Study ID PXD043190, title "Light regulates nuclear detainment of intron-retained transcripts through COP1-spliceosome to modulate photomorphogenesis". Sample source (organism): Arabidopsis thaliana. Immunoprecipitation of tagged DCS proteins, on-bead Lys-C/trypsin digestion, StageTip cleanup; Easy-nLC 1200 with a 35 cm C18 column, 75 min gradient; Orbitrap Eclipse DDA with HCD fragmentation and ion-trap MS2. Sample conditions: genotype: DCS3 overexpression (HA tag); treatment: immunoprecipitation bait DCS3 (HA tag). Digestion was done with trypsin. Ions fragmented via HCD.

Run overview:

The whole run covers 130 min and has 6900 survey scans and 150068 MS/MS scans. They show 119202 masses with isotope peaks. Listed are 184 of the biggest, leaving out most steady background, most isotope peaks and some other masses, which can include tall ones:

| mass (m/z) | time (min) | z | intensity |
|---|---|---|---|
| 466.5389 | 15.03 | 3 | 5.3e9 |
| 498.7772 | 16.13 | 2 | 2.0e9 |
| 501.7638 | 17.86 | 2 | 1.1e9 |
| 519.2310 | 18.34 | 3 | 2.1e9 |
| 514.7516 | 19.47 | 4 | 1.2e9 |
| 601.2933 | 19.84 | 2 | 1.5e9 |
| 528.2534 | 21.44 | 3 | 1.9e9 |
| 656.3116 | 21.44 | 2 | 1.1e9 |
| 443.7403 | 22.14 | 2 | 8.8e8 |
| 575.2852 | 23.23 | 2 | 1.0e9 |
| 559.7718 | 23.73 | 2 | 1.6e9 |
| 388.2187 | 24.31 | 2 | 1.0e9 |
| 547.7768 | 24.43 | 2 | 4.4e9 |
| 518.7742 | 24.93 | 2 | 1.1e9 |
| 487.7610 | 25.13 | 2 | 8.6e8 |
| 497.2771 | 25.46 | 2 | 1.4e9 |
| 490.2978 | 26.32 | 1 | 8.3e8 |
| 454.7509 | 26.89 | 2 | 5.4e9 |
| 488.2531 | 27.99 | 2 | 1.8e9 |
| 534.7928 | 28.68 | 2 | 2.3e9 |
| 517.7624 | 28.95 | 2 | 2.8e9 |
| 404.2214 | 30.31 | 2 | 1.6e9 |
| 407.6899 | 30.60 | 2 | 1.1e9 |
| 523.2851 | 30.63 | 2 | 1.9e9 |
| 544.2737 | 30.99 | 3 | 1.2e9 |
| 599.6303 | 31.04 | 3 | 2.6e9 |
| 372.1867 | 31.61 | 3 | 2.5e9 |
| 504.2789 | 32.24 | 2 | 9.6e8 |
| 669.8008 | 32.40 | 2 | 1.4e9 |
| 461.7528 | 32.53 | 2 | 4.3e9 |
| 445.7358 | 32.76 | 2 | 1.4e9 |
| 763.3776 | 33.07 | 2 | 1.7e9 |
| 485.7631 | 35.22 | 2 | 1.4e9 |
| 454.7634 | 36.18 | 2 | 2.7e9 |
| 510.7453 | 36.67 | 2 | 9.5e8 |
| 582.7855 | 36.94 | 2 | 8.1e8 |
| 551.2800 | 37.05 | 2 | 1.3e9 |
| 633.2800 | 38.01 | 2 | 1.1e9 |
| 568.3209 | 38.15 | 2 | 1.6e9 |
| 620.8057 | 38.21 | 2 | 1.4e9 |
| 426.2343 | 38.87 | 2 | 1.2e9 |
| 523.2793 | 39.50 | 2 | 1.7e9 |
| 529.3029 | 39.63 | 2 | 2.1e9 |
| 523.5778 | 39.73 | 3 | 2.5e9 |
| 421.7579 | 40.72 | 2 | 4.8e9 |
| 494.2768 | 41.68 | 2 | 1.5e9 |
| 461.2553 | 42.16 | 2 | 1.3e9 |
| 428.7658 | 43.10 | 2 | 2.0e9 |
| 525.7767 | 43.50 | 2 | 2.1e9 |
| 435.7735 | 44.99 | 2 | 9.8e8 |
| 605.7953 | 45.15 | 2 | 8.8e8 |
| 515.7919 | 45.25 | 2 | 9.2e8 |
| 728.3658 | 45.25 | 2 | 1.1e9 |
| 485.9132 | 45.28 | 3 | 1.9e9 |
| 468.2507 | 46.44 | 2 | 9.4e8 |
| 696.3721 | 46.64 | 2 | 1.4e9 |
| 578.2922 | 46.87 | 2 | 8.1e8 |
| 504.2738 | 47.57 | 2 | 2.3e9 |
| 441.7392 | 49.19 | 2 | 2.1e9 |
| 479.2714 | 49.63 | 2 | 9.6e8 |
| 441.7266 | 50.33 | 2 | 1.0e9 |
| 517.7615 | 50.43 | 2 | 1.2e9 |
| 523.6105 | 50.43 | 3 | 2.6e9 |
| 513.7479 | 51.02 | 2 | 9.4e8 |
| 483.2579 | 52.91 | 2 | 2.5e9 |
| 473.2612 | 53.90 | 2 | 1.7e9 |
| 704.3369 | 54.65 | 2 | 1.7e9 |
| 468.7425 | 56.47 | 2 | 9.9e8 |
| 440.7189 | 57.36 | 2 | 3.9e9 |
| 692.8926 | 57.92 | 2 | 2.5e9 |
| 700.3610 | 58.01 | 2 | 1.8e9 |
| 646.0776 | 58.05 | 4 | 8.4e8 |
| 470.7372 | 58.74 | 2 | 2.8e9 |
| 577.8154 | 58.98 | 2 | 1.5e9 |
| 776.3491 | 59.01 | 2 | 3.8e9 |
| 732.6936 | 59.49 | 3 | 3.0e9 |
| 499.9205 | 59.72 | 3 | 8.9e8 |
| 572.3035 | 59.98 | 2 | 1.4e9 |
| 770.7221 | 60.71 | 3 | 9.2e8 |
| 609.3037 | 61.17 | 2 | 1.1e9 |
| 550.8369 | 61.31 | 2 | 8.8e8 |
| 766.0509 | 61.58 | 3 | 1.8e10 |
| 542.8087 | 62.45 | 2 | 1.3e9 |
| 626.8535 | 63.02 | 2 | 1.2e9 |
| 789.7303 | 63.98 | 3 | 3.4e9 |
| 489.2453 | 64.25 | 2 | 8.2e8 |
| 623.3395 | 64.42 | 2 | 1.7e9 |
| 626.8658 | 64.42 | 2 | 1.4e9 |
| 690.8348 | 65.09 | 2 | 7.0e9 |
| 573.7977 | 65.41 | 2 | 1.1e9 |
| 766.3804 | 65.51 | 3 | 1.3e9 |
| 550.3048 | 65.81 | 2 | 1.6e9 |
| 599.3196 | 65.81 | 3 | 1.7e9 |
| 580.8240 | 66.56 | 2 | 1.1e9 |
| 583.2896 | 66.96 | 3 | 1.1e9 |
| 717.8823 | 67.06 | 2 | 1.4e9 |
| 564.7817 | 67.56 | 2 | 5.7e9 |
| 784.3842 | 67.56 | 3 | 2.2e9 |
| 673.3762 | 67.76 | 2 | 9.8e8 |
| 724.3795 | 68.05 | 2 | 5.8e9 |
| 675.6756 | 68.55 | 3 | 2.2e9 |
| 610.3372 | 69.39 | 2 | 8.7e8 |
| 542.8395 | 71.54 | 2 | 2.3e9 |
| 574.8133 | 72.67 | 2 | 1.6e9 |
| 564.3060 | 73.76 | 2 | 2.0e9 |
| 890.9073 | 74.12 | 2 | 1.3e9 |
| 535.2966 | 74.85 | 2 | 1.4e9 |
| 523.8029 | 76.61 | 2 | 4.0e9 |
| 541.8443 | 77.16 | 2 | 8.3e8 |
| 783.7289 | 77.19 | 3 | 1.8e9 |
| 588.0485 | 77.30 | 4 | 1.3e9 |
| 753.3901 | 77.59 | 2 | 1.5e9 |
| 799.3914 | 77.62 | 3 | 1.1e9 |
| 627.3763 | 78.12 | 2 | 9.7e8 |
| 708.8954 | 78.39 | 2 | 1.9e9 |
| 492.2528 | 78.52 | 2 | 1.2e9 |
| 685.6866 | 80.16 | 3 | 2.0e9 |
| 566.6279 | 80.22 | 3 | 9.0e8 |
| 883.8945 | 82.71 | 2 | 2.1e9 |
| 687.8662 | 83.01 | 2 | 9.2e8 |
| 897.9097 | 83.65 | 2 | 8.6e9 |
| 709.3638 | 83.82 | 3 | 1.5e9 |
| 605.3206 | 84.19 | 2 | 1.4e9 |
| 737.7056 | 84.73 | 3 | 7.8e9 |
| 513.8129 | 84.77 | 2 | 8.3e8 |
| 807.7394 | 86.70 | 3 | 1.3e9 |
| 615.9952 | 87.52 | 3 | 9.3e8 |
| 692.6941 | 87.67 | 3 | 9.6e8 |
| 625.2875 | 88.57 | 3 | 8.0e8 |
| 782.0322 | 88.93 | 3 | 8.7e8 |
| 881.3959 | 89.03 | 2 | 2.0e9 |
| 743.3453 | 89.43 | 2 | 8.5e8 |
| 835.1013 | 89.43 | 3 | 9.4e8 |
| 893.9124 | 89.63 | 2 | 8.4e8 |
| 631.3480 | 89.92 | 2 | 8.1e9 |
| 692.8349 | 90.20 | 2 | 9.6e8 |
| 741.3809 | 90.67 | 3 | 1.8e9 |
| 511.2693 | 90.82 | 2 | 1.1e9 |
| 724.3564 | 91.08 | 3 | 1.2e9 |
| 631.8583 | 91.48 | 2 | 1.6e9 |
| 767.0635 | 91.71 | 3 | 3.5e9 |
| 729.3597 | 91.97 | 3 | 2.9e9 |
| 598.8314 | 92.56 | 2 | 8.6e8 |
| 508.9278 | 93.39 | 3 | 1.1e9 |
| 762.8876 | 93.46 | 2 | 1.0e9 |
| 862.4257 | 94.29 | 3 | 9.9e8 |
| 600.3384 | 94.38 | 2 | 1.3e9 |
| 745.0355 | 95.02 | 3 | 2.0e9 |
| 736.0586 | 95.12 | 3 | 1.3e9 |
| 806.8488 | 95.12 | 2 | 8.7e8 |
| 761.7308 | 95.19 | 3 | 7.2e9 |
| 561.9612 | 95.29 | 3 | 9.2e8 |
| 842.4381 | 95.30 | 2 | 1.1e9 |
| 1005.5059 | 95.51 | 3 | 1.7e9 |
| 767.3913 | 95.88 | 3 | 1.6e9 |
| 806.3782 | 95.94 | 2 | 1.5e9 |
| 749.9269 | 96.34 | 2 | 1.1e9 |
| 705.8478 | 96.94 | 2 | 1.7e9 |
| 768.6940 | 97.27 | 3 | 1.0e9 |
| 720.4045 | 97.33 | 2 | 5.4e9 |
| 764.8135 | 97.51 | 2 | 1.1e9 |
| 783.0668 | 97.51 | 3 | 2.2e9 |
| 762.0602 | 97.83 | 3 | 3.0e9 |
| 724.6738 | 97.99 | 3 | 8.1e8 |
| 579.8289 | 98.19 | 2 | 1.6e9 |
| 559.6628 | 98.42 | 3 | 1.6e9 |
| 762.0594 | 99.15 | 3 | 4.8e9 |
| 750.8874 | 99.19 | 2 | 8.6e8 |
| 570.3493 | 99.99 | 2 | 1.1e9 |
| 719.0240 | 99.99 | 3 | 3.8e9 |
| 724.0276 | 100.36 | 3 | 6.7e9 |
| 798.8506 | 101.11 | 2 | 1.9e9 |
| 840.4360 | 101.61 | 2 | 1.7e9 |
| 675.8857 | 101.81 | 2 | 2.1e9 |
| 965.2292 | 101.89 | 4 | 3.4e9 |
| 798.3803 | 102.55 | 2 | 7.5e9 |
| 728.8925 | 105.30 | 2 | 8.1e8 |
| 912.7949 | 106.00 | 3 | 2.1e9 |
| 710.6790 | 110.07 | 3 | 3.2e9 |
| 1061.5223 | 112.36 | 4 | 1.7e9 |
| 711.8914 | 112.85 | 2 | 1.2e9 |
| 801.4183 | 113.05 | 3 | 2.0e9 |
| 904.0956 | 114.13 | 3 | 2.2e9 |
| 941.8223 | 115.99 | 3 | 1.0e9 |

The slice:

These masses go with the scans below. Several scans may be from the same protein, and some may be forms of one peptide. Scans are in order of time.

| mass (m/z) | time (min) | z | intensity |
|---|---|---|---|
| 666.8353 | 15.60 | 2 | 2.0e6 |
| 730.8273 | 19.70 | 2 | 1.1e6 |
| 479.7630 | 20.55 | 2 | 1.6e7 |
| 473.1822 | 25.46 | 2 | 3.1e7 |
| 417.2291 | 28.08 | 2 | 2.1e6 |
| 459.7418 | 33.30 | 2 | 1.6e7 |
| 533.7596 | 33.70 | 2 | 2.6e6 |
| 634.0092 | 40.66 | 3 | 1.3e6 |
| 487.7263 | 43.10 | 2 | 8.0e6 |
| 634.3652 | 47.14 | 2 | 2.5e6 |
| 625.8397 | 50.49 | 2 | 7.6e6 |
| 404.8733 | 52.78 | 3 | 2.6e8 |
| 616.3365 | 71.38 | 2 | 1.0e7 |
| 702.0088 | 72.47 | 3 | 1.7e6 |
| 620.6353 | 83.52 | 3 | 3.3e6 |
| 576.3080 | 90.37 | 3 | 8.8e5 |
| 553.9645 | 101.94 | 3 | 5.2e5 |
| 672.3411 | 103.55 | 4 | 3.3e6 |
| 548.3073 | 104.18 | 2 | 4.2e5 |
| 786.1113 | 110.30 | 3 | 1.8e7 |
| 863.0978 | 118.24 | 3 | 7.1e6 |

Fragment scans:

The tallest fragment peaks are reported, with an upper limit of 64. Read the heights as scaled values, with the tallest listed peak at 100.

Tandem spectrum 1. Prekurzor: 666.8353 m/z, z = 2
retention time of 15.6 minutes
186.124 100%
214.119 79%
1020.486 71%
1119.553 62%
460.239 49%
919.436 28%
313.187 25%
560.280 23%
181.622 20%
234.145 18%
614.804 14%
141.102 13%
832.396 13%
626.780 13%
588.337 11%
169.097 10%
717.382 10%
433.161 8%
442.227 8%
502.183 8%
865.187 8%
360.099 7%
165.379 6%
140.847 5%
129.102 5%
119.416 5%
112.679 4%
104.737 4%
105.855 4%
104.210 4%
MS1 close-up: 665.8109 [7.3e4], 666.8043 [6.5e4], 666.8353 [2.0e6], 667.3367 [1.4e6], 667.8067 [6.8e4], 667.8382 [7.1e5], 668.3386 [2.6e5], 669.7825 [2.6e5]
Putative peptide: NVVTSDEKPESK
Match confidence: confident, 99%
Close rivals: none
Ions assigned: 129.10 is y1-H2O, 186.12 is a2, 214.12 is b2, 234.15 is y2, 313.19 is b3, 442.23 is y4-H2O, 460.24 is y4, 560.28 is y10 2+, 588.34 is y5, 717.38 is y6, 919.44 is y8, 1020.49 is y9, 1119.55 is y10

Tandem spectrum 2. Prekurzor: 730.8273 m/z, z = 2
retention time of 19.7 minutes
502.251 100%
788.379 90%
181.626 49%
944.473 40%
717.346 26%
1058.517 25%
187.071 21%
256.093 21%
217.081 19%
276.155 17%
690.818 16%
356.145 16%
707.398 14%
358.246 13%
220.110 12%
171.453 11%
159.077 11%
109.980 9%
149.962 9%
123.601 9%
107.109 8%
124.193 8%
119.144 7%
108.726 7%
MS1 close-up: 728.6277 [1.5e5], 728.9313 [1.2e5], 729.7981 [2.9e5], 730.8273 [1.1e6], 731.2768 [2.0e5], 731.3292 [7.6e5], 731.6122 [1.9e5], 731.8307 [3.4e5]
Putative peptide: DASENGVASQPEEK
Match confidence: confident, 99%
Close rivals: none
Ions assigned: 159.08 is a2, 187.07 is b2, 217.08 is SE internal, 256.09 is b3-H2O, 276.16 is y2, 356.15 is PEE internal, 502.25 is y4, 717.35 is y6, 788.38 is y7, 944.47 is y9, 1058.52 is y10

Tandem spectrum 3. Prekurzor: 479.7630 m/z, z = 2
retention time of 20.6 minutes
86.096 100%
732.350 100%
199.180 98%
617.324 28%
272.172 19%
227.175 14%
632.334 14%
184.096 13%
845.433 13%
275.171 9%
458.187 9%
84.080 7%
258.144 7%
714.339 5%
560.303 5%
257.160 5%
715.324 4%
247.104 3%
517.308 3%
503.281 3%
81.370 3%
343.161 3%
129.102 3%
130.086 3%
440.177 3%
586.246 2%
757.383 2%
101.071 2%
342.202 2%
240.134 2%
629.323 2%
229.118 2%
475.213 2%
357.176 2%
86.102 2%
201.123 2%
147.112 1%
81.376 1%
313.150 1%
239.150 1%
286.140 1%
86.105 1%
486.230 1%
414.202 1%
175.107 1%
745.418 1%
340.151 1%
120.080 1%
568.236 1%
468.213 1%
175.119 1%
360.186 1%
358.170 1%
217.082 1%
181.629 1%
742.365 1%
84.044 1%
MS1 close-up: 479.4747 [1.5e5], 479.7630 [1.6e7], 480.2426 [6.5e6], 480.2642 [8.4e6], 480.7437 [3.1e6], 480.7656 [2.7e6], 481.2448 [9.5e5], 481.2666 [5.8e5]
Putative peptide: LIDGNGELK
Match confidence: confident, 98%
Close rivals: none
Ions assigned: 84.04 is imm(E-H2O), 84.08 is imm(K-NH3), 86.10 is imm(L/I), 129.10 is y1-H2O, 130.09 is y1-NH3, 147.11 is y1, 199.18 is a2, 201.12 is ID-CO internal, 227.18 is b2, 229.12 is ID internal, 286.14 is IDG internal, 342.20 is b3, 358.17 is y7-NH3 2+, 560.30 is y5, 617.32 is y6, 714.34 is y7-H2O, 715.32 is y7-NH3, 732.35 is y7, 845.43 is y8

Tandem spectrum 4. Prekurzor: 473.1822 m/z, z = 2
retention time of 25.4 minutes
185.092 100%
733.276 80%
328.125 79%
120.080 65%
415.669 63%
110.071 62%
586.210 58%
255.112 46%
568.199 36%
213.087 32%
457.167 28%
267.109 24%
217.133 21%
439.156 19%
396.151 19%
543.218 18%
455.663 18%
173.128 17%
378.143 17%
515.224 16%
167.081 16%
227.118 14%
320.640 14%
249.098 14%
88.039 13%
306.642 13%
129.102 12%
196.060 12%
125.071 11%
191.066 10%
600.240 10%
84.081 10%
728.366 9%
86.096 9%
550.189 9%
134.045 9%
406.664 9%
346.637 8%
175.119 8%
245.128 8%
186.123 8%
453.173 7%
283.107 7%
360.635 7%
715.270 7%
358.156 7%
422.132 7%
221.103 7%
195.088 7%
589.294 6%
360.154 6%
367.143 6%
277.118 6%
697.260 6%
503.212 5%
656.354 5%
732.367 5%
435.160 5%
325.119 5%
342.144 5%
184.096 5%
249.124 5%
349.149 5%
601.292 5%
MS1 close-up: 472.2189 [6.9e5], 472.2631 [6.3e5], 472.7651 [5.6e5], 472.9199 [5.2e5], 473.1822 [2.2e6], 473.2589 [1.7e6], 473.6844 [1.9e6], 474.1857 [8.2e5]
Putative peptide: DPFEEHGD
Match confidence: confident, 99%
Close rivals: none
Ions assigned: 88.04 is a1, 110.07 is imm(H), 120.08 is imm(F), 134.05 is y1, 185.09 is a2, 191.07 is y2, 195.09 is HG internal, 213.09 is b2, 217.13 is PF-CO internal, 245.13 is PF internal, 249.10 is EH-H2O internal, 249.12 is FE-CO internal, 267.11 is EH internal, 277.12 is FE internal, 328.13 is y3, 342.14 is b3-H2O, 360.15 is b3, 367.14 is y6 2+, 378.14 is EEH-H2O internal, 396.15 is EEH internal, 406.66 is b7 2+, 415.67 is y7 2+, 439.16 is y4-H2O, 453.17 is EEHG internal, 457.17 is y4, 503.21 is PFEE internal, 543.22 is FEEH internal, 568.20 is y5-H2O, 586.21 is y5, 715.27 is y6-H2O, 733.28 is y6

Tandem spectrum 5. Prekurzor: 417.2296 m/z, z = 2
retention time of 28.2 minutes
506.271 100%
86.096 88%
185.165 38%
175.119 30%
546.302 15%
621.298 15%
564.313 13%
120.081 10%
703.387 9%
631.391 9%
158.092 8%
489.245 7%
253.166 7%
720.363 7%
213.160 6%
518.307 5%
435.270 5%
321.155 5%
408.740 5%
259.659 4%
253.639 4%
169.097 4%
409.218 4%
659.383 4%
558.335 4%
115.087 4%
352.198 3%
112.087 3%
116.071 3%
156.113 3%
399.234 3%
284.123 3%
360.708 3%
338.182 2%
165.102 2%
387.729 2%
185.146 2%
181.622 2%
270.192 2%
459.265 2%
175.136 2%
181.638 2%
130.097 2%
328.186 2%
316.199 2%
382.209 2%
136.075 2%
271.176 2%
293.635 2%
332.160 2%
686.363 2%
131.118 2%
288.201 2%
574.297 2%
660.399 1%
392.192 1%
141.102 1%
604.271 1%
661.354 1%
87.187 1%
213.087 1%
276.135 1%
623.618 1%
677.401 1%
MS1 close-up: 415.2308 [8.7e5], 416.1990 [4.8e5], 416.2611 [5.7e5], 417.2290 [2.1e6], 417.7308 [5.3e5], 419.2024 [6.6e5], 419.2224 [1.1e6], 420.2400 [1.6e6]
Putative peptide: IVDPAYR
Match confidence: confident, 99%
Close rivals: none
Ions assigned: 86.10 is imm(L/I), 112.09 is imm(R-NH3), 136.08 is imm(Y), 141.10 is PA-CO internal, 158.09 is y1-NH3, 169.10 is PA internal, 175.12 is y1, 185.17 is a2, 213.09 is DP internal, 213.16 is b2, 253.64 is y4 2+, 284.12 is DPA internal, 321.16 is y2-NH3, 328.19 is b3, 332.16 is PAY internal, 338.18 is y2, 392.19 is y3-NH3, 409.22 is y3, 489.25 is y4-NH3, 506.27 is y4, 604.27 is y5-NH3, 621.30 is y5, 720.36 is y6

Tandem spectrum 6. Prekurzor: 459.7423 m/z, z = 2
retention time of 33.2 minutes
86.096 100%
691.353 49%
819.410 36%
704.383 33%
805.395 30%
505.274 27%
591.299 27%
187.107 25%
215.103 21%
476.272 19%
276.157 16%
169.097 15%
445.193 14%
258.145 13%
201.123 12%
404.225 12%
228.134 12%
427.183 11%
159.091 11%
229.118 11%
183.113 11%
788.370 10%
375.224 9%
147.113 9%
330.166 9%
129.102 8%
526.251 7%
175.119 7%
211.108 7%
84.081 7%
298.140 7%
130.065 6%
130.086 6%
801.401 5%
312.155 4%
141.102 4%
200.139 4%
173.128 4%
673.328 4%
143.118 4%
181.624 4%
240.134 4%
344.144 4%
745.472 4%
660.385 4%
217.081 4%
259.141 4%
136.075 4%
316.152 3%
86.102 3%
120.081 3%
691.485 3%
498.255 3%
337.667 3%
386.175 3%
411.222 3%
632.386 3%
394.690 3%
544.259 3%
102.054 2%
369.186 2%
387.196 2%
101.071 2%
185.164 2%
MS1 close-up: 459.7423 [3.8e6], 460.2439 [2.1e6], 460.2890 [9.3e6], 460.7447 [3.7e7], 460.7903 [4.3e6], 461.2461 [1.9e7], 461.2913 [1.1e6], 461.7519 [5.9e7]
Putative peptide: VDIDTVEK
Match confidence: confident, 99%
Close rivals: none
Ions assigned: 84.08 is imm(K-NH3), 86.10 is imm(L/I), 102.05 is imm(E), 129.10 is y1-H2O, 130.09 is y1-NH3, 147.11 is y1, 173.13 is TV-CO internal, 183.11 is TV-H2O internal, 187.11 is a2, 201.12 is TV internal, 215.10 is b2, 217.08 is DT internal, 229.12 is DI internal, 258.15 is y2-H2O, 276.16 is y2, 298.14 is DTV-H2O internal, 312.16 is IDT-H2O internal, 316.15 is DTV internal, 330.17 is IDT internal, 344.14 is DID internal, 375.22 is y3, 445.19 is DIDT internal, 476.27 is y4, 526.25 is b5-H2O, 544.26 is b5, 591.30 is y5, 704.38 is y6, 801.40 is y7-H2O, 819.41 is y7

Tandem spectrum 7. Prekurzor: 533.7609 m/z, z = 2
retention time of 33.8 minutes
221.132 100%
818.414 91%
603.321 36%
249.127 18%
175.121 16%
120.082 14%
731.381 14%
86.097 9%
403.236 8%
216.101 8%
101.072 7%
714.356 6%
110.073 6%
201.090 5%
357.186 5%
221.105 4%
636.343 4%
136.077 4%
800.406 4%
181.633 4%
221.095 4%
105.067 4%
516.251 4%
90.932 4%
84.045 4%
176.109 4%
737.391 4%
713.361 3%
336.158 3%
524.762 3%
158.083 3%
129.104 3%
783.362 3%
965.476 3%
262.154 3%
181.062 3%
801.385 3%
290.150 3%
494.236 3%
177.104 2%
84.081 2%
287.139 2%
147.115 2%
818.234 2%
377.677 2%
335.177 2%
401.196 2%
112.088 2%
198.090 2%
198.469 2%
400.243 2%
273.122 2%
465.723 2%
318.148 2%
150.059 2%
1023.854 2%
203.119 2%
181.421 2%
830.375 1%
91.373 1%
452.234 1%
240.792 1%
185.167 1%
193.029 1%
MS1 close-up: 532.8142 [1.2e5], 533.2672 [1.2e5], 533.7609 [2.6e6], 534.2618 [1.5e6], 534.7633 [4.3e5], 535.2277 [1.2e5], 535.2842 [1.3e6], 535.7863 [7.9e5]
Putative peptide: TFSQAEIDR
Match confidence: confident, 99%
Close rivals: none
Ions assigned: 84.05 is imm(E-H2O), 86.10 is imm(L/I), 101.07 is imm(Q), 112.09 is imm(R-NH3), 120.08 is imm(F), 175.12 is y1, 198.09 is SQ-H2O internal, 201.09 is AE internal, 216.10 is SQ internal, 221.13 is a2, 249.13 is b2, 273.12 is y2-NH3, 287.14 is SQA internal, 290.15 is y2, 318.15 is b3-H2O, 336.16 is b3, 357.19 is y6-H2O 2+, 401.20 is y7-NH3 2+, 403.24 is y3, 524.76 is precursor-H2O 2+, 603.32 is y5, 713.36 is y6-H2O, 714.36 is y6-NH3, 731.38 is y6, 800.41 is y7-H2O, 801.39 is y7-NH3, 818.41 is y7, 965.48 is y8

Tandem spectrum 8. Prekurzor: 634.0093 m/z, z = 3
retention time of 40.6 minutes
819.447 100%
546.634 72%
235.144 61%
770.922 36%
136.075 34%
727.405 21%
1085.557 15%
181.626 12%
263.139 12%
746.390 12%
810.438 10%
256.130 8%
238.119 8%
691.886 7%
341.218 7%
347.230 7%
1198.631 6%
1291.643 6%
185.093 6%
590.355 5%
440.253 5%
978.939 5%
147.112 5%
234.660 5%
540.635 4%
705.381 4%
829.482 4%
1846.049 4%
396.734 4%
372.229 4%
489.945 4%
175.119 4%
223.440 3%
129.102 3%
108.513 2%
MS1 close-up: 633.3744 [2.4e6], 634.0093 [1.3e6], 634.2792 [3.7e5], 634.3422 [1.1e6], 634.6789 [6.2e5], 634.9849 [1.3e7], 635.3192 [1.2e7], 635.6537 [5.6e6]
Putative peptide: YVPSAIALHDKDKDSLK
Match confidence: confident, 99%
Close rivals: none
Ions assigned: 129.10 is y1-H2O, 136.08 is imm(Y), 147.11 is y1, 185.09 is PS internal, 235.14 is a2, 238.12 is PSA-H2O internal, 256.13 is PSA internal, 263.14 is b2, 347.23 is y3, 440.25 is PSAIA internal, 546.63 is y15 3+, 590.36 is y5, 691.89 is y12 2+, 705.38 is y6, 727.41 is y13 2+, 770.92 is y14 2+, 810.44 is y15-H2O 2+, 819.45 is y15 2+, 1085.56 is y9, 1198.63 is y10

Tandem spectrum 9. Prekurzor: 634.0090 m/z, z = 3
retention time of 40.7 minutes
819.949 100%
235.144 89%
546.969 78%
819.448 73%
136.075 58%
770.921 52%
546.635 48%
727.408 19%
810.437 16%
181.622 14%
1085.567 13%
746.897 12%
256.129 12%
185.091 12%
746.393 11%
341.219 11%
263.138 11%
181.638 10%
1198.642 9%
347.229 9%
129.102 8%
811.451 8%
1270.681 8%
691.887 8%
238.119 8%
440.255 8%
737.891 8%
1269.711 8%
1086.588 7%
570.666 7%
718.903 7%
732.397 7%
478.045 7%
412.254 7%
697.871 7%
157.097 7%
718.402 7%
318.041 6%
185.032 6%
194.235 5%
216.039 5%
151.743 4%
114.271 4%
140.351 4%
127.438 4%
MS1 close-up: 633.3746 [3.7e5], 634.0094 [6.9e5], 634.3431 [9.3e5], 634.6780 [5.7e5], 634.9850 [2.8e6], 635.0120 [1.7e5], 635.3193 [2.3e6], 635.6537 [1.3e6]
Same precursor as scan 8 and at about the same time. Recurring here: that scan's y3, y9, y10, y12 2+, y13 2+, y14 2+, y15 2+ and y15 3+.
Putative peptide: YVPSAIALHDKDKDSLK
Match confidence: probable, 90%
Close rivals: none
Ions assigned: 129.10 is y1-H2O, 136.08 is imm(Y), 157.10 is PS-CO internal, 185.09 is PS internal, 235.14 is a2, 238.12 is PSA-H2O internal, 256.13 is PSA internal, 263.14 is b2, 347.23 is y3, 546.64 is y15 3+, 546.97 is y15 3+ isotope, 691.89 is y12 2+, 718.40 is y13-H2O 2+, 718.90 is y13-H2O 2+ isotope, 727.41 is y13 2+, 770.92 is y14 2+, 810.44 is y15-H2O 2+, 819.45 is y15 2+, 819.95 is y15 2+ isotope, 1085.57 is y9, 1198.64 is y10

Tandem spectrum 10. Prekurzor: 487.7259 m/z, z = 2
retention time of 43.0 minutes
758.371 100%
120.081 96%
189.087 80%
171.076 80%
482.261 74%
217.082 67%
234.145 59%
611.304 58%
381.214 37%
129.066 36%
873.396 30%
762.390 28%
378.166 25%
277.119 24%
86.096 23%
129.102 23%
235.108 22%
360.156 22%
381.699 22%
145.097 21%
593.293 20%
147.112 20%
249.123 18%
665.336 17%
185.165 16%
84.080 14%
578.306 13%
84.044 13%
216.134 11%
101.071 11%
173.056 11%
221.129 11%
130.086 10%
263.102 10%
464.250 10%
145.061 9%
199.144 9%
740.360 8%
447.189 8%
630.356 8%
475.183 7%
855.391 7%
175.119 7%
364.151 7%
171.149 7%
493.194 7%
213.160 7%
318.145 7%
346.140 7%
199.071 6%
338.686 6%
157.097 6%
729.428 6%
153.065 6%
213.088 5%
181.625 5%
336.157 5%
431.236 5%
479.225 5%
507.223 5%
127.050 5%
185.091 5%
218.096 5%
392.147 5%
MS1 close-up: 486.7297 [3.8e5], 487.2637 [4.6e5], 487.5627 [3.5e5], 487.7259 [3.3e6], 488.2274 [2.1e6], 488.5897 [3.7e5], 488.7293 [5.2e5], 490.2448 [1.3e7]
Putative peptide: TDFETFSK
Match confidence: confident, 99%
Close rivals: none
Ions assigned: 84.04 is imm(E-H2O), 84.08 is imm(K-NH3), 120.08 is imm(F), 129.10 is y1-H2O, 130.09 is y1-NH3, 147.11 is y1, 189.09 is a2, 199.07 is b2-H2O, 216.13 is y2-H2O, 217.08 is b2, 221.13 is TF-CO internal, 234.15 is y2, 235.11 is FS internal, 249.12 is TF internal, 263.10 is DF internal, 277.12 is FE internal, 336.16 is a3, 346.14 is b3-H2O, 360.16 is FET-H2O internal, 364.15 is b3, 378.17 is FET internal, 381.21 is y3, 392.15 is DFE internal, 464.25 is y4-H2O, 475.18 is b4-H2O, 482.26 is y4, 493.19 is b4, 593.29 is y5-H2O, 611.30 is y5, 740.36 is y6-H2O, 758.37 is y6, 855.39 is y7-H2O, 873.40 is y7

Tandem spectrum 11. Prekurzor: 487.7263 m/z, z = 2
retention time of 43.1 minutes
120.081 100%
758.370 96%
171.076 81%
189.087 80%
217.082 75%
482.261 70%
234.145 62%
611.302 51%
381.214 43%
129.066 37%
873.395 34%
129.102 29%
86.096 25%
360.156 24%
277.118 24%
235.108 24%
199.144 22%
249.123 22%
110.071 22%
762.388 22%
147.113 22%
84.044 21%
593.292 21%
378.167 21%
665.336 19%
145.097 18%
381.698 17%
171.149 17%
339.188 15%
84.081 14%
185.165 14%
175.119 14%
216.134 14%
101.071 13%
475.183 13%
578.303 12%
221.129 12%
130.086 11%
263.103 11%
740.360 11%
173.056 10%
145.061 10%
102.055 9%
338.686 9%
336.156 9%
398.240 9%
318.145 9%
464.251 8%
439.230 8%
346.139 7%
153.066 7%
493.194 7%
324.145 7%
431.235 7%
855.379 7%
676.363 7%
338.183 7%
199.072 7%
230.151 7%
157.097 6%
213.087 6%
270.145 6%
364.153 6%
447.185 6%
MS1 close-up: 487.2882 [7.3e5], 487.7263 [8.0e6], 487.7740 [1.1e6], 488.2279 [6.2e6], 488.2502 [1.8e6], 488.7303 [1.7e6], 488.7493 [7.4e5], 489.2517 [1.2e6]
The same precursor as scan 10 and at about the same time. The peaks in common include that scan's b4, y1, y2, y3, y4, y5, y6 and y7.
Putative peptide: TDFETFSK
Match confidence: confident, 99%
Close rivals: none
Ions assigned: 84.04 is imm(E-H2O), 84.08 is imm(K-NH3), 102.06 is imm(E), 120.08 is imm(F), 129.10 is y1-H2O, 130.09 is y1-NH3, 147.11 is y1, 189.09 is a2, 199.07 is b2-H2O, 216.13 is y2-H2O, 217.08 is b2, 221.13 is TF-CO internal, 234.15 is y2, 235.11 is FS internal, 249.12 is TF internal, 263.10 is DF internal, 277.12 is FE internal, 336.16 is a3, 346.14 is b3-H2O, 360.16 is FET-H2O internal, 364.15 is b3, 378.17 is FET internal, 381.21 is y3, 464.25 is y4-H2O, 475.18 is b4-H2O, 482.26 is y4, 493.19 is b4, 593.29 is y5-H2O, 611.30 is y5, 740.36 is y6-H2O, 758.37 is y6, 855.38 is y7-H2O, 873.40 is y7

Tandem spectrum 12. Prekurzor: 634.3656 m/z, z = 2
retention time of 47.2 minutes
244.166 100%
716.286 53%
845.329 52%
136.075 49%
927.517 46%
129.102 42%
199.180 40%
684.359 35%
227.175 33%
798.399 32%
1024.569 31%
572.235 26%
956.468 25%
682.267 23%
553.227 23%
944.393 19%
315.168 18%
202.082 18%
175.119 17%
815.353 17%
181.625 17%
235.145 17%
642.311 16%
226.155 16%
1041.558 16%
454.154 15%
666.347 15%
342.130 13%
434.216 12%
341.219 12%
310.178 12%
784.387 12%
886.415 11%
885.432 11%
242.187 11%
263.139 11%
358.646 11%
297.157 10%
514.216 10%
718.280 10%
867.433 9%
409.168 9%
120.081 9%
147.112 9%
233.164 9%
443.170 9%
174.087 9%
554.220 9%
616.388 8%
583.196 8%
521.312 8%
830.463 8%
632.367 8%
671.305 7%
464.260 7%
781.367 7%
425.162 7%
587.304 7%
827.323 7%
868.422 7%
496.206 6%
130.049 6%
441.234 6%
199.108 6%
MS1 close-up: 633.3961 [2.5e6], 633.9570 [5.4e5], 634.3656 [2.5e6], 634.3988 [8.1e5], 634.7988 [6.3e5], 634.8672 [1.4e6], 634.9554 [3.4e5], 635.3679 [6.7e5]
Putative peptide: LLNPTELKDPK
Match confidence: confident, 99%
Close rivals: none
Ions assigned: 129.10 is y1-H2O, 147.11 is y1, 199.18 is a2, 226.16 is y2-H2O, 227.18 is b2, 244.17 is y2, 341.22 is b3, 441.23 is PTEL internal, 464.26 is y8 2+, 521.31 is b5-H2O, 684.36 is PTELKD internal, 830.46 is y7, 927.52 is y8, 1024.57 is b9, 1041.56 is y9

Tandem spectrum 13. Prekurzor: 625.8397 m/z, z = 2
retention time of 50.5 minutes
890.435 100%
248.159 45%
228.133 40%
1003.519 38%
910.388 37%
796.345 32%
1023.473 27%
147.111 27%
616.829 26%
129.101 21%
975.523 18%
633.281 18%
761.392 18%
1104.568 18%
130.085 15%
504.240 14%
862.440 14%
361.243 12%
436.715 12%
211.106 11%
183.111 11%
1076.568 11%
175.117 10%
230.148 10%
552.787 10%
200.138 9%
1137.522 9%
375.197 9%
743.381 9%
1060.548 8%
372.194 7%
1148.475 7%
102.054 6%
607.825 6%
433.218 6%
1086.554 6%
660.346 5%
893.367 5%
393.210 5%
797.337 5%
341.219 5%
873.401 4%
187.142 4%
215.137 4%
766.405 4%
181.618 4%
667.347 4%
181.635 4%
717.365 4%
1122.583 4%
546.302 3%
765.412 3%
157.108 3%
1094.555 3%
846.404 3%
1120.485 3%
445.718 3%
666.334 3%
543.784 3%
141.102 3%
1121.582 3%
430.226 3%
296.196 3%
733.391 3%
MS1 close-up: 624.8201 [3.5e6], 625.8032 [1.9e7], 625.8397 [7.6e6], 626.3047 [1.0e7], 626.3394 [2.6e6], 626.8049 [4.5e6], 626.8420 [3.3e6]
Putative peptide: RFELGGTELTK
Match confidence: confident, 99%
Close rivals: none
Ions assigned: 102.05 is imm(E), 129.10 is y1-H2O, 130.09 is y1-NH3, 147.11 is y1, 187.14 is LT-CO internal, 215.14 is LT internal, 230.15 is y2-H2O, 248.16 is y2, 361.24 is y3, 372.19 is b7-H2O 2+, 433.22 is b3, 436.72 is b8-H2O 2+, 445.72 is b8 2+, 543.78 is b10-H2O 2+, 546.30 is b4, 552.79 is b10 2+, 616.83 is precursor-H2O 2+, 660.35 is b6, 743.38 is b7-H2O, 761.39 is b7, 862.44 is a8, 873.40 is b8-NH3, 890.44 is b8, 975.52 is a9, 1003.52 is b9, 1076.57 is y10-H2O, 1086.55 is b10-H2O, 1104.57 is b10
Likely also present: LNLNYEEAER, 2+, precursor 625.80. Ions: 175.12 is y1, 228.13 is b2, 341.22 is b3, 375.20 is y3, 504.24 is y4, 633.28 is y5, 796.35 is y6, 910.39 is y7, 1023.47 is y8, 1137.52 is y9

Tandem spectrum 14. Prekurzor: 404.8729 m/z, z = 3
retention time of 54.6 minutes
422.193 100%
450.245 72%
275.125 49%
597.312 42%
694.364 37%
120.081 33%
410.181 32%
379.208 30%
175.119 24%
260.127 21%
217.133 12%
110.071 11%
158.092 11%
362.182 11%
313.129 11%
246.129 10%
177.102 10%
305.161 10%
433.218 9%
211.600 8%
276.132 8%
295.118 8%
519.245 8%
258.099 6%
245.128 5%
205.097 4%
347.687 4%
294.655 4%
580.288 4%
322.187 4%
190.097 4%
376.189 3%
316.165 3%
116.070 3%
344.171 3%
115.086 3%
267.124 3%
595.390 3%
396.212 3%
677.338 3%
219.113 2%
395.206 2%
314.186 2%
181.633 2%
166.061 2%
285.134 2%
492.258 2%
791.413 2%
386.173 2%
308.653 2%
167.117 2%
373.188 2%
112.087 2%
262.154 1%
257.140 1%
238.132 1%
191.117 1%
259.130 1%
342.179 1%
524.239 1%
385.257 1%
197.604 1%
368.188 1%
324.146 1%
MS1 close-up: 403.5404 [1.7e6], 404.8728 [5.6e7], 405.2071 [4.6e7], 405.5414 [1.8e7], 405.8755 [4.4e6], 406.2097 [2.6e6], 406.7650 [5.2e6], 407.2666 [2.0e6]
Putative peptide: unknown

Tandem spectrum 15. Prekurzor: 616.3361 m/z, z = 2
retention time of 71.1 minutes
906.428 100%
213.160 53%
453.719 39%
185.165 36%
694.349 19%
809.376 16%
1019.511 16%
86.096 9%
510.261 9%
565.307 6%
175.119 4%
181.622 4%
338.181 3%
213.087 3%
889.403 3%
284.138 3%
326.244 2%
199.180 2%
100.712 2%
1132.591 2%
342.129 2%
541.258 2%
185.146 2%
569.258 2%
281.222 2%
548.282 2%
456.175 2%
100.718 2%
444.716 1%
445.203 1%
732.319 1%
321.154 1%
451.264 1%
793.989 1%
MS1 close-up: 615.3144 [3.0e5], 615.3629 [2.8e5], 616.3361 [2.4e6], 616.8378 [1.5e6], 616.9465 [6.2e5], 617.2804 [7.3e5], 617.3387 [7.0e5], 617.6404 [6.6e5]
Putative peptide: VLLPDENIYR
Match confidence: confident, 99%
Close rivals: none
Ions assigned: 86.10 is imm(L/I), 175.12 is y1, 185.17 is a2, 213.09 is PD internal, 213.16 is b2, 321.15 is y2-NH3, 326.24 is b3, 338.18 is y2, 342.13 is PDE internal, 444.72 is y7-H2O 2+, 445.20 is y7-NH3 2+, 451.26 is y3, 453.72 is y7 2+, 510.26 is y8 2+, 548.28 is y4-NH3, 565.31 is y4, 569.26 is PDENI internal, 694.35 is y5, 732.32 is PDENIY internal, 809.38 is y6, 889.40 is y7-NH3, 906.43 is y7, 1019.51 is y8, 1132.59 is y9

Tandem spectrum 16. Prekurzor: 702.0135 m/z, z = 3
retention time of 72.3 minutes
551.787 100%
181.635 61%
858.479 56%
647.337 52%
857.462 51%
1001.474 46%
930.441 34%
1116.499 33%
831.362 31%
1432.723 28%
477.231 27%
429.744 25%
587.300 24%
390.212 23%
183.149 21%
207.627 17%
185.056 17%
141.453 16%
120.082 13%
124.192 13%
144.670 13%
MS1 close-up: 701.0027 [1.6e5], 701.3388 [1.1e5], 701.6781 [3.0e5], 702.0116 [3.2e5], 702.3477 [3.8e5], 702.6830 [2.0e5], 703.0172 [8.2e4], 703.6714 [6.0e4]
Putative peptide: SRRPETIFDAVYYDNTR with an M+1 precursor
Match confidence: probable, 90%
Close rivals: none
Ions assigned: 120.08 is imm(F), 390.21 is y3, 551.79 is b9 2+, 587.30 is b10 2+, 831.36 is y6, 930.44 is y7, 1001.47 is y8, 1116.50 is y9

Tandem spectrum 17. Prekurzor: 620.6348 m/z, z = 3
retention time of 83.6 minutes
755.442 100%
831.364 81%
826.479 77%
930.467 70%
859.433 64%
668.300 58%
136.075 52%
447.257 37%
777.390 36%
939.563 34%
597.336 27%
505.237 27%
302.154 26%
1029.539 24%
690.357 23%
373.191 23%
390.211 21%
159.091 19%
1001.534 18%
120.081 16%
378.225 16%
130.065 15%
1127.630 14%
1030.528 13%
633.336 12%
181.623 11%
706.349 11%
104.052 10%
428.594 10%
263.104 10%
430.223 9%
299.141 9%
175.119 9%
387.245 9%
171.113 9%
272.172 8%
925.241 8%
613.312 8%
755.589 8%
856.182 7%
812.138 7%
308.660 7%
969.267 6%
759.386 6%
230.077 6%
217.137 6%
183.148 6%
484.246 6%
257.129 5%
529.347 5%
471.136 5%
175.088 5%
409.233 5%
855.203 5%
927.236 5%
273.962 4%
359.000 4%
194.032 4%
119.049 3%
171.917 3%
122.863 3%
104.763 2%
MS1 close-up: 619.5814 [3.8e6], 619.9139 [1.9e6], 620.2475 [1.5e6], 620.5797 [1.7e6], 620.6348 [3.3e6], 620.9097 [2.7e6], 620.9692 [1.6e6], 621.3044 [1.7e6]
Putative peptide: RPETIFDAVYYDNTR
Match confidence: confident, 99%
Close rivals: none
Ions assigned: 120.08 is imm(F), 136.08 is imm(Y), 171.11 is AV internal, 175.12 is y1, 230.08 is DN internal, 263.10 is FD internal, 390.21 is y3, 430.22 is b7 2+, 505.24 is y4, 597.34 is b5, 668.30 is y5, 831.36 is y6, 859.43 is b7, 930.47 is b8, 1029.54 is b9

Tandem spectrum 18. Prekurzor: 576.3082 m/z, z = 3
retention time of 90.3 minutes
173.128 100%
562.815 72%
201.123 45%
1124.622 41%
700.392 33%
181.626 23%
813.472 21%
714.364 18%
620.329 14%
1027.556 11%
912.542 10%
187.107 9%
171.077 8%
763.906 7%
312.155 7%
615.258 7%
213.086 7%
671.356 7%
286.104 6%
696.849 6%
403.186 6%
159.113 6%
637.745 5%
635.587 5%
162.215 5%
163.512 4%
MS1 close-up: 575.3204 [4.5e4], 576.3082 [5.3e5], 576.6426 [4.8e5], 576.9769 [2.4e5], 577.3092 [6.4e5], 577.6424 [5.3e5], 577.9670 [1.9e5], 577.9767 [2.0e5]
Putative peptide: TVVSTDPDVIHQIFR
Match confidence: confident, 99%
Close rivals: none
Ions assigned: 159.11 is VS-CO internal, 173.13 is a2, 187.11 is VS internal, 201.12 is b2, 213.09 is DP internal, 312.16 is PDV internal, 403.19 is VSTD internal, 562.82 is y9 2+, 620.33 is y10 2+, 700.39 is y5, 714.36 is y12 2+, 763.91 is y13 2+, 813.47 is y6, 912.54 is y7, 1027.56 is y8, 1124.62 is y9

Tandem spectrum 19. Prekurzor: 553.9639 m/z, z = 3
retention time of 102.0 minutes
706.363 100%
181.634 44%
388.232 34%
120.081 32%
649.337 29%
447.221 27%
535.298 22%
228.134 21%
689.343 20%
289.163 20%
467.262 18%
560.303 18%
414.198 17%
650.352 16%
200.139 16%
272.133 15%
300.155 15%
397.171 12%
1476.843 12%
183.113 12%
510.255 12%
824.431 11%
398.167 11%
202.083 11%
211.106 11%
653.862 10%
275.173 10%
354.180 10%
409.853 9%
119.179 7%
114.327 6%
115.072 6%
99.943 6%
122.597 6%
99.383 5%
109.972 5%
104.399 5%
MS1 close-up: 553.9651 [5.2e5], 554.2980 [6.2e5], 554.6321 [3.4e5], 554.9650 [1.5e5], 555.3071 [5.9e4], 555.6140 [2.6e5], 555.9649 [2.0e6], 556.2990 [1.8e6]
Putative peptide: LNGELLSNLGNFVNR
Match confidence: confident, 99%
Close rivals: none
Ions assigned: 120.08 is imm(F), 200.14 is a2, 202.08 is SN internal, 211.11 is b2-NH3, 228.13 is b2, 272.13 is y2-NH3, 289.16 is y2, 300.16 is GEL internal, 388.23 is y3, 397.17 is b4-NH3, 414.20 is b4, 510.26 is b5-NH3, 535.30 is y4, 649.34 is y5, 689.34 is y6-NH3, 706.36 is y6

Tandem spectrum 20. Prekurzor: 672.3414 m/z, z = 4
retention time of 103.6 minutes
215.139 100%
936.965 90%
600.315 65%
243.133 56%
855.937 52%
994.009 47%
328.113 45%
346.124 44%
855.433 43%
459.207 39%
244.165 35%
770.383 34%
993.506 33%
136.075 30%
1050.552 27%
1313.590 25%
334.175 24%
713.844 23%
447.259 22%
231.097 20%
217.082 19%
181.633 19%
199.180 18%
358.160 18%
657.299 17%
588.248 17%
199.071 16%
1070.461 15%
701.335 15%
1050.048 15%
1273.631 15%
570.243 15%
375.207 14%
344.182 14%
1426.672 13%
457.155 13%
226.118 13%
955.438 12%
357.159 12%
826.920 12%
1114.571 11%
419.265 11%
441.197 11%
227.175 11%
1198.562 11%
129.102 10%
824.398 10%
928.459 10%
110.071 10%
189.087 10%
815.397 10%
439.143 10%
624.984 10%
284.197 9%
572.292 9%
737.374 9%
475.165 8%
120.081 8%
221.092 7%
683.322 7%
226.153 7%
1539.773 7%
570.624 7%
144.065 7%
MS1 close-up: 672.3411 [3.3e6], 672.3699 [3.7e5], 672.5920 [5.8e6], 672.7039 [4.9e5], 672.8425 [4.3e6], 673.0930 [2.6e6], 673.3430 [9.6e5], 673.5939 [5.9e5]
Putative peptide: LEDTELIYGILIDKDMSHPQMPK
Match confidence: confident, 99%
Close rivals: none
Ions assigned: 110.07 is imm(H), 129.10 is y1-H2O, 136.08 is imm(Y), 189.09 is DT-CO internal, 199.07 is DT-H2O internal, 199.18 is LI-CO internal, 215.14 is a2, 217.08 is DT internal, 221.09 is YG internal, 226.12 is PQ internal, 226.15 is y2-H2O, 227.18 is LI internal, 231.10 is TE internal, 243.13 is b2, 244.17 is y2, 284.20 is GIL internal, 328.11 is EDT-H2O internal, 334.18 is IYG internal, 344.18 is TEL internal, 346.12 is EDT internal, 357.16 is PQM internal, 358.16 is b3, 375.21 is y3, 441.20 is b4-H2O, 447.26 is LIYG internal, 459.21 is b4, 475.17 is EDTE internal, 570.24 is b5-H2O, 570.62 is y15 3+, 588.25 is b5, 600.32 is y5, 624.98 is y16 3+, 657.30 is y11 2+, 683.32 is b6-H2O, 701.34 is b6, 713.84 is y12 2+, 737.37 is y6, 770.38 is y13 2+, 815.40 is y21 3+, 824.40 is y7, 826.92 is y14 2+, 855.43 is y15 2+, 855.94 is y15 2+ isotope, 928.46 is y16-NH3 2+, 936.97 is y16 2+, 955.44 is y8, 993.51 is y17 2+, 994.01 is y17 2+ isotope, 1050.05 is y18 2+, 1050.55 is y18 2+ isotope, 1070.46 is y9, 1114.57 is y19 2+, 1198.56 is y10, 1313.59 is y11, 1426.67 is y12, 1539.77 is y13

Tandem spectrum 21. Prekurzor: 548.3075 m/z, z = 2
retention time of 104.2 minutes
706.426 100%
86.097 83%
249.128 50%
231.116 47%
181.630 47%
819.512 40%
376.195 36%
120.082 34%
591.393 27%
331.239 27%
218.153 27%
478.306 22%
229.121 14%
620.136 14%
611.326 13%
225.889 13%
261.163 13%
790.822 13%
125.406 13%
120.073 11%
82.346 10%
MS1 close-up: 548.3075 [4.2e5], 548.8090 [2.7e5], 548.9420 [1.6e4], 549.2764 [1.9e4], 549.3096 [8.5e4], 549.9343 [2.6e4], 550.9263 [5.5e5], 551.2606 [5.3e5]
Putative peptide: EFIDLFIAK
Match confidence: confident, 99%
Close rivals: none
Ions assigned: 86.10 is imm(L/I), 120.08 is imm(F), 218.15 is y2, 229.12 is ID internal, 249.13 is a2, 261.16 is FI internal, 331.24 is y3, 376.20 is FID internal, 478.31 is y4, 591.39 is y5, 706.43 is y6, 819.51 is y7

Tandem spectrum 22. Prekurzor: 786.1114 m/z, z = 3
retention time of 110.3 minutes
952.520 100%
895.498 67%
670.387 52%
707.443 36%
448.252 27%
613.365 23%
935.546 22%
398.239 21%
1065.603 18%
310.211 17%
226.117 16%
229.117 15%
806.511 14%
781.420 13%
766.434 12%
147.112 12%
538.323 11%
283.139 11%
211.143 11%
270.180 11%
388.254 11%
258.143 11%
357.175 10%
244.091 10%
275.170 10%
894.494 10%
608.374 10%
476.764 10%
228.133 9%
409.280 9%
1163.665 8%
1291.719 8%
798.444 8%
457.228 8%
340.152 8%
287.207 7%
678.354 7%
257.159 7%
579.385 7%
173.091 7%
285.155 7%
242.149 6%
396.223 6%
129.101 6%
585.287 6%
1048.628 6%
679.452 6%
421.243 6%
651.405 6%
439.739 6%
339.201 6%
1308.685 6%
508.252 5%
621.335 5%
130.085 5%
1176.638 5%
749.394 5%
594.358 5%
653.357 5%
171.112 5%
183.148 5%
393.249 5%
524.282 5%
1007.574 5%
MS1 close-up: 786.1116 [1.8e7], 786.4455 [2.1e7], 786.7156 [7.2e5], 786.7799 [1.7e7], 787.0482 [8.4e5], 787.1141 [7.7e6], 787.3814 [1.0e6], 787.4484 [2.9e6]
Putative peptide: LGVQPLVVELDQLGPQGPQLQK
Match confidence: confident, 99%
Close rivals: none
Ions assigned: 129.10 is y1-H2O, 130.09 is y1-NH3, 147.11 is y1, 171.11 is b2, 183.15 is PL-CO internal, 211.14 is PL internal, 226.12 is QP internal, 228.13 is VQ internal, 229.12 is VE internal, 242.15 is QL internal, 244.09 is DQ internal, 257.16 is y2-H2O, 258.14 is y2-NH3, 270.18 is b3, 275.17 is y2, 283.14 is GPQ internal, 285.16 is GVQ internal, 310.21 is PLV internal, 339.20 is QPL internal, 357.18 is LDQ internal, 388.25 is y3, 396.22 is QLGP internal, 398.24 is b4, 409.28 is PLVV internal, 439.74 is y8-NH3 2+, 448.25 is y8 2+, 457.23 is VELD internal, 476.76 is y9 2+, 508.25 is PQGPQ internal, 538.32 is PLVVE internal, 608.37 is b6, 613.37 is y5, 621.34 is PQGPQL internal, 651.41 is PLVVEL internal, 653.36 is y6-NH3, 670.39 is y6, 679.45 is a7, 707.44 is b7, 781.42 is y7-NH3, 798.44 is y7, 806.51 is b8, 895.50 is y8, 935.55 is b9, 952.52 is y9, 1048.63 is b10, 1065.60 is y10, 1163.67 is b11, 1176.64 is y11-NH3, 1291.72 is b12, 1308.69 is y12

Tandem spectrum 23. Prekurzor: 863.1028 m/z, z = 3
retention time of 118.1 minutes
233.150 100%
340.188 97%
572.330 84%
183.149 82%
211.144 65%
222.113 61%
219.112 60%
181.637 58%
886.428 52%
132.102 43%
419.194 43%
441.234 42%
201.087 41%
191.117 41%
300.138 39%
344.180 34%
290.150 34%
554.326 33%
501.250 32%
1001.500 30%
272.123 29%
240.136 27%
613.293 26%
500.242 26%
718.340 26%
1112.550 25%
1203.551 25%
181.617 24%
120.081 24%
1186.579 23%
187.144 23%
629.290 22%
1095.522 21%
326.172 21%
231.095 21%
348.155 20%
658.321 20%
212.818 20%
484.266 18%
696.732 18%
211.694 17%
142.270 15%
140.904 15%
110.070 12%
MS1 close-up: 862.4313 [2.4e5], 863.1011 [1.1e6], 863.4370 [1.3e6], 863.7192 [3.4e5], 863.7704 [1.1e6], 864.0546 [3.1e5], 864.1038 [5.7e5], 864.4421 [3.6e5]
Putative peptide: AFAEALDSVPMALAENSGLQPIETL
Match confidence: probable, 90%
Close rivals: none
Ions assigned: 120.08 is imm(F), 132.10 is y1, 191.12 is a2, 219.11 is b2, 233.15 is y2, 272.12 is AEA internal, 290.15 is b3, 300.14 is PMA internal, 340.19 is PIE internal, 344.18 is y3-H2O, 348.16 is FAE internal, 419.19 is b4, 441.23 is PIET internal, 554.33 is y5-H2O, 572.33 is y5, 718.34 is b7, 886.43 is b9-H2O, 1001.50 is b10

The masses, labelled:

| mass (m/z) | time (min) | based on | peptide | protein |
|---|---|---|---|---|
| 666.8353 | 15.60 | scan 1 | NVVTSDEKPESK | SNL3 |
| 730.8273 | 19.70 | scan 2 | DASENGVASQPEEK | COG8 |
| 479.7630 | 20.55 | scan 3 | LIDGNGELK | DPE1 |
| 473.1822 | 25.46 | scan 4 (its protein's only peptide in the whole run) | DPFEEHGD | psbN (rests on one peptide) |
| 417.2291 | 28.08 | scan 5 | IVDPAYR | Nucleoporin-like protein (F4K465) |
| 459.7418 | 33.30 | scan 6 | VDIDTVEK | CCT5 (or a close relative) |
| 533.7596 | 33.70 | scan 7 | TFSQAEIDR | Nucleoporin-like protein (F4K465) |
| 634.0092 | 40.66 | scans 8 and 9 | YVPSAIALHDKDKDSLK | SNL3 |
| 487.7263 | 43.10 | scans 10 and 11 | TDFETFSK | SNL3 |
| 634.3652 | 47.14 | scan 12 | LLNPTELKDPK | At4g13780 |
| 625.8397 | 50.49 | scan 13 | RFELGGTELTK | ARP7 |
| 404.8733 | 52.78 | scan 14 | no label | - |
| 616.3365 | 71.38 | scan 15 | VLLPDENIYR | SNL3 |
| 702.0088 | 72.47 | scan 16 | SRRPETIFDAVYYDNTR with an M+1 precursor | SNL3 |
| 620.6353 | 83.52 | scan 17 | RPETIFDAVYYDNTR | SNL3 |
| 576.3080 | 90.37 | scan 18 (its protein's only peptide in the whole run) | TVVSTDPDVIHQIFR | hypothetical protein (A0A7G2E9V7) (rests on one peptide) |
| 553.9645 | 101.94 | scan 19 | LNGELLSNLGNFVNR | At4g13780 |
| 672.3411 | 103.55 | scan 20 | LEDTELIYGILIDKDMSHPQMPK | CCT5 |
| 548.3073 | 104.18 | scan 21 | EFIDLFIAK | DPE1 |
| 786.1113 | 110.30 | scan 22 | LGVQPLVVELDQLGPQGPQLQK | hypothetical protein (A0A7G2F1J5) |
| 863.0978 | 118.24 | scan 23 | AFAEALDSVPMALAENSGLQPIETL | CCT5 |

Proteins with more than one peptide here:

- Scans 1, 8, 9, 10, 11, 15, 16 and 17: 6 peptides of Paired amphipathic helix protein Sin3-like 3 (SNL3, O48686). These scans cover residues 790-801, 914-921, 1032-1048 and 1169-1195 of its 1330 residues.
- Scans 3 and 21: 2 peptides of 4-alpha-glucanotransferase DPE1, chloroplastic/amyloplastic (DPE1, Q9LV91). These scans cover residues 194-202 and 260-268 of its 576 residues.
- Scans 5 and 7: 2 peptides of Nucleoporin-like protein (At5g20200, F4K465). These scans cover residues 58-64 and 169-177 of its 762 residues.
- Scans 6, 20 and 23: 3 peptides of T-complex protein 1 subunit epsilon (CCT5, O04450). These scans cover residues 215-237, 262-269 and 446-470 of its 535 residues. 1 of the peptides could also come from a close relative.
- Scans 12 and 19: 2 peptides of Methionine--tRNA ligase, cytoplasmic (At4g13780, Q9SVN5). These scans cover residues 179-189 and 397-411 of its 797 residues.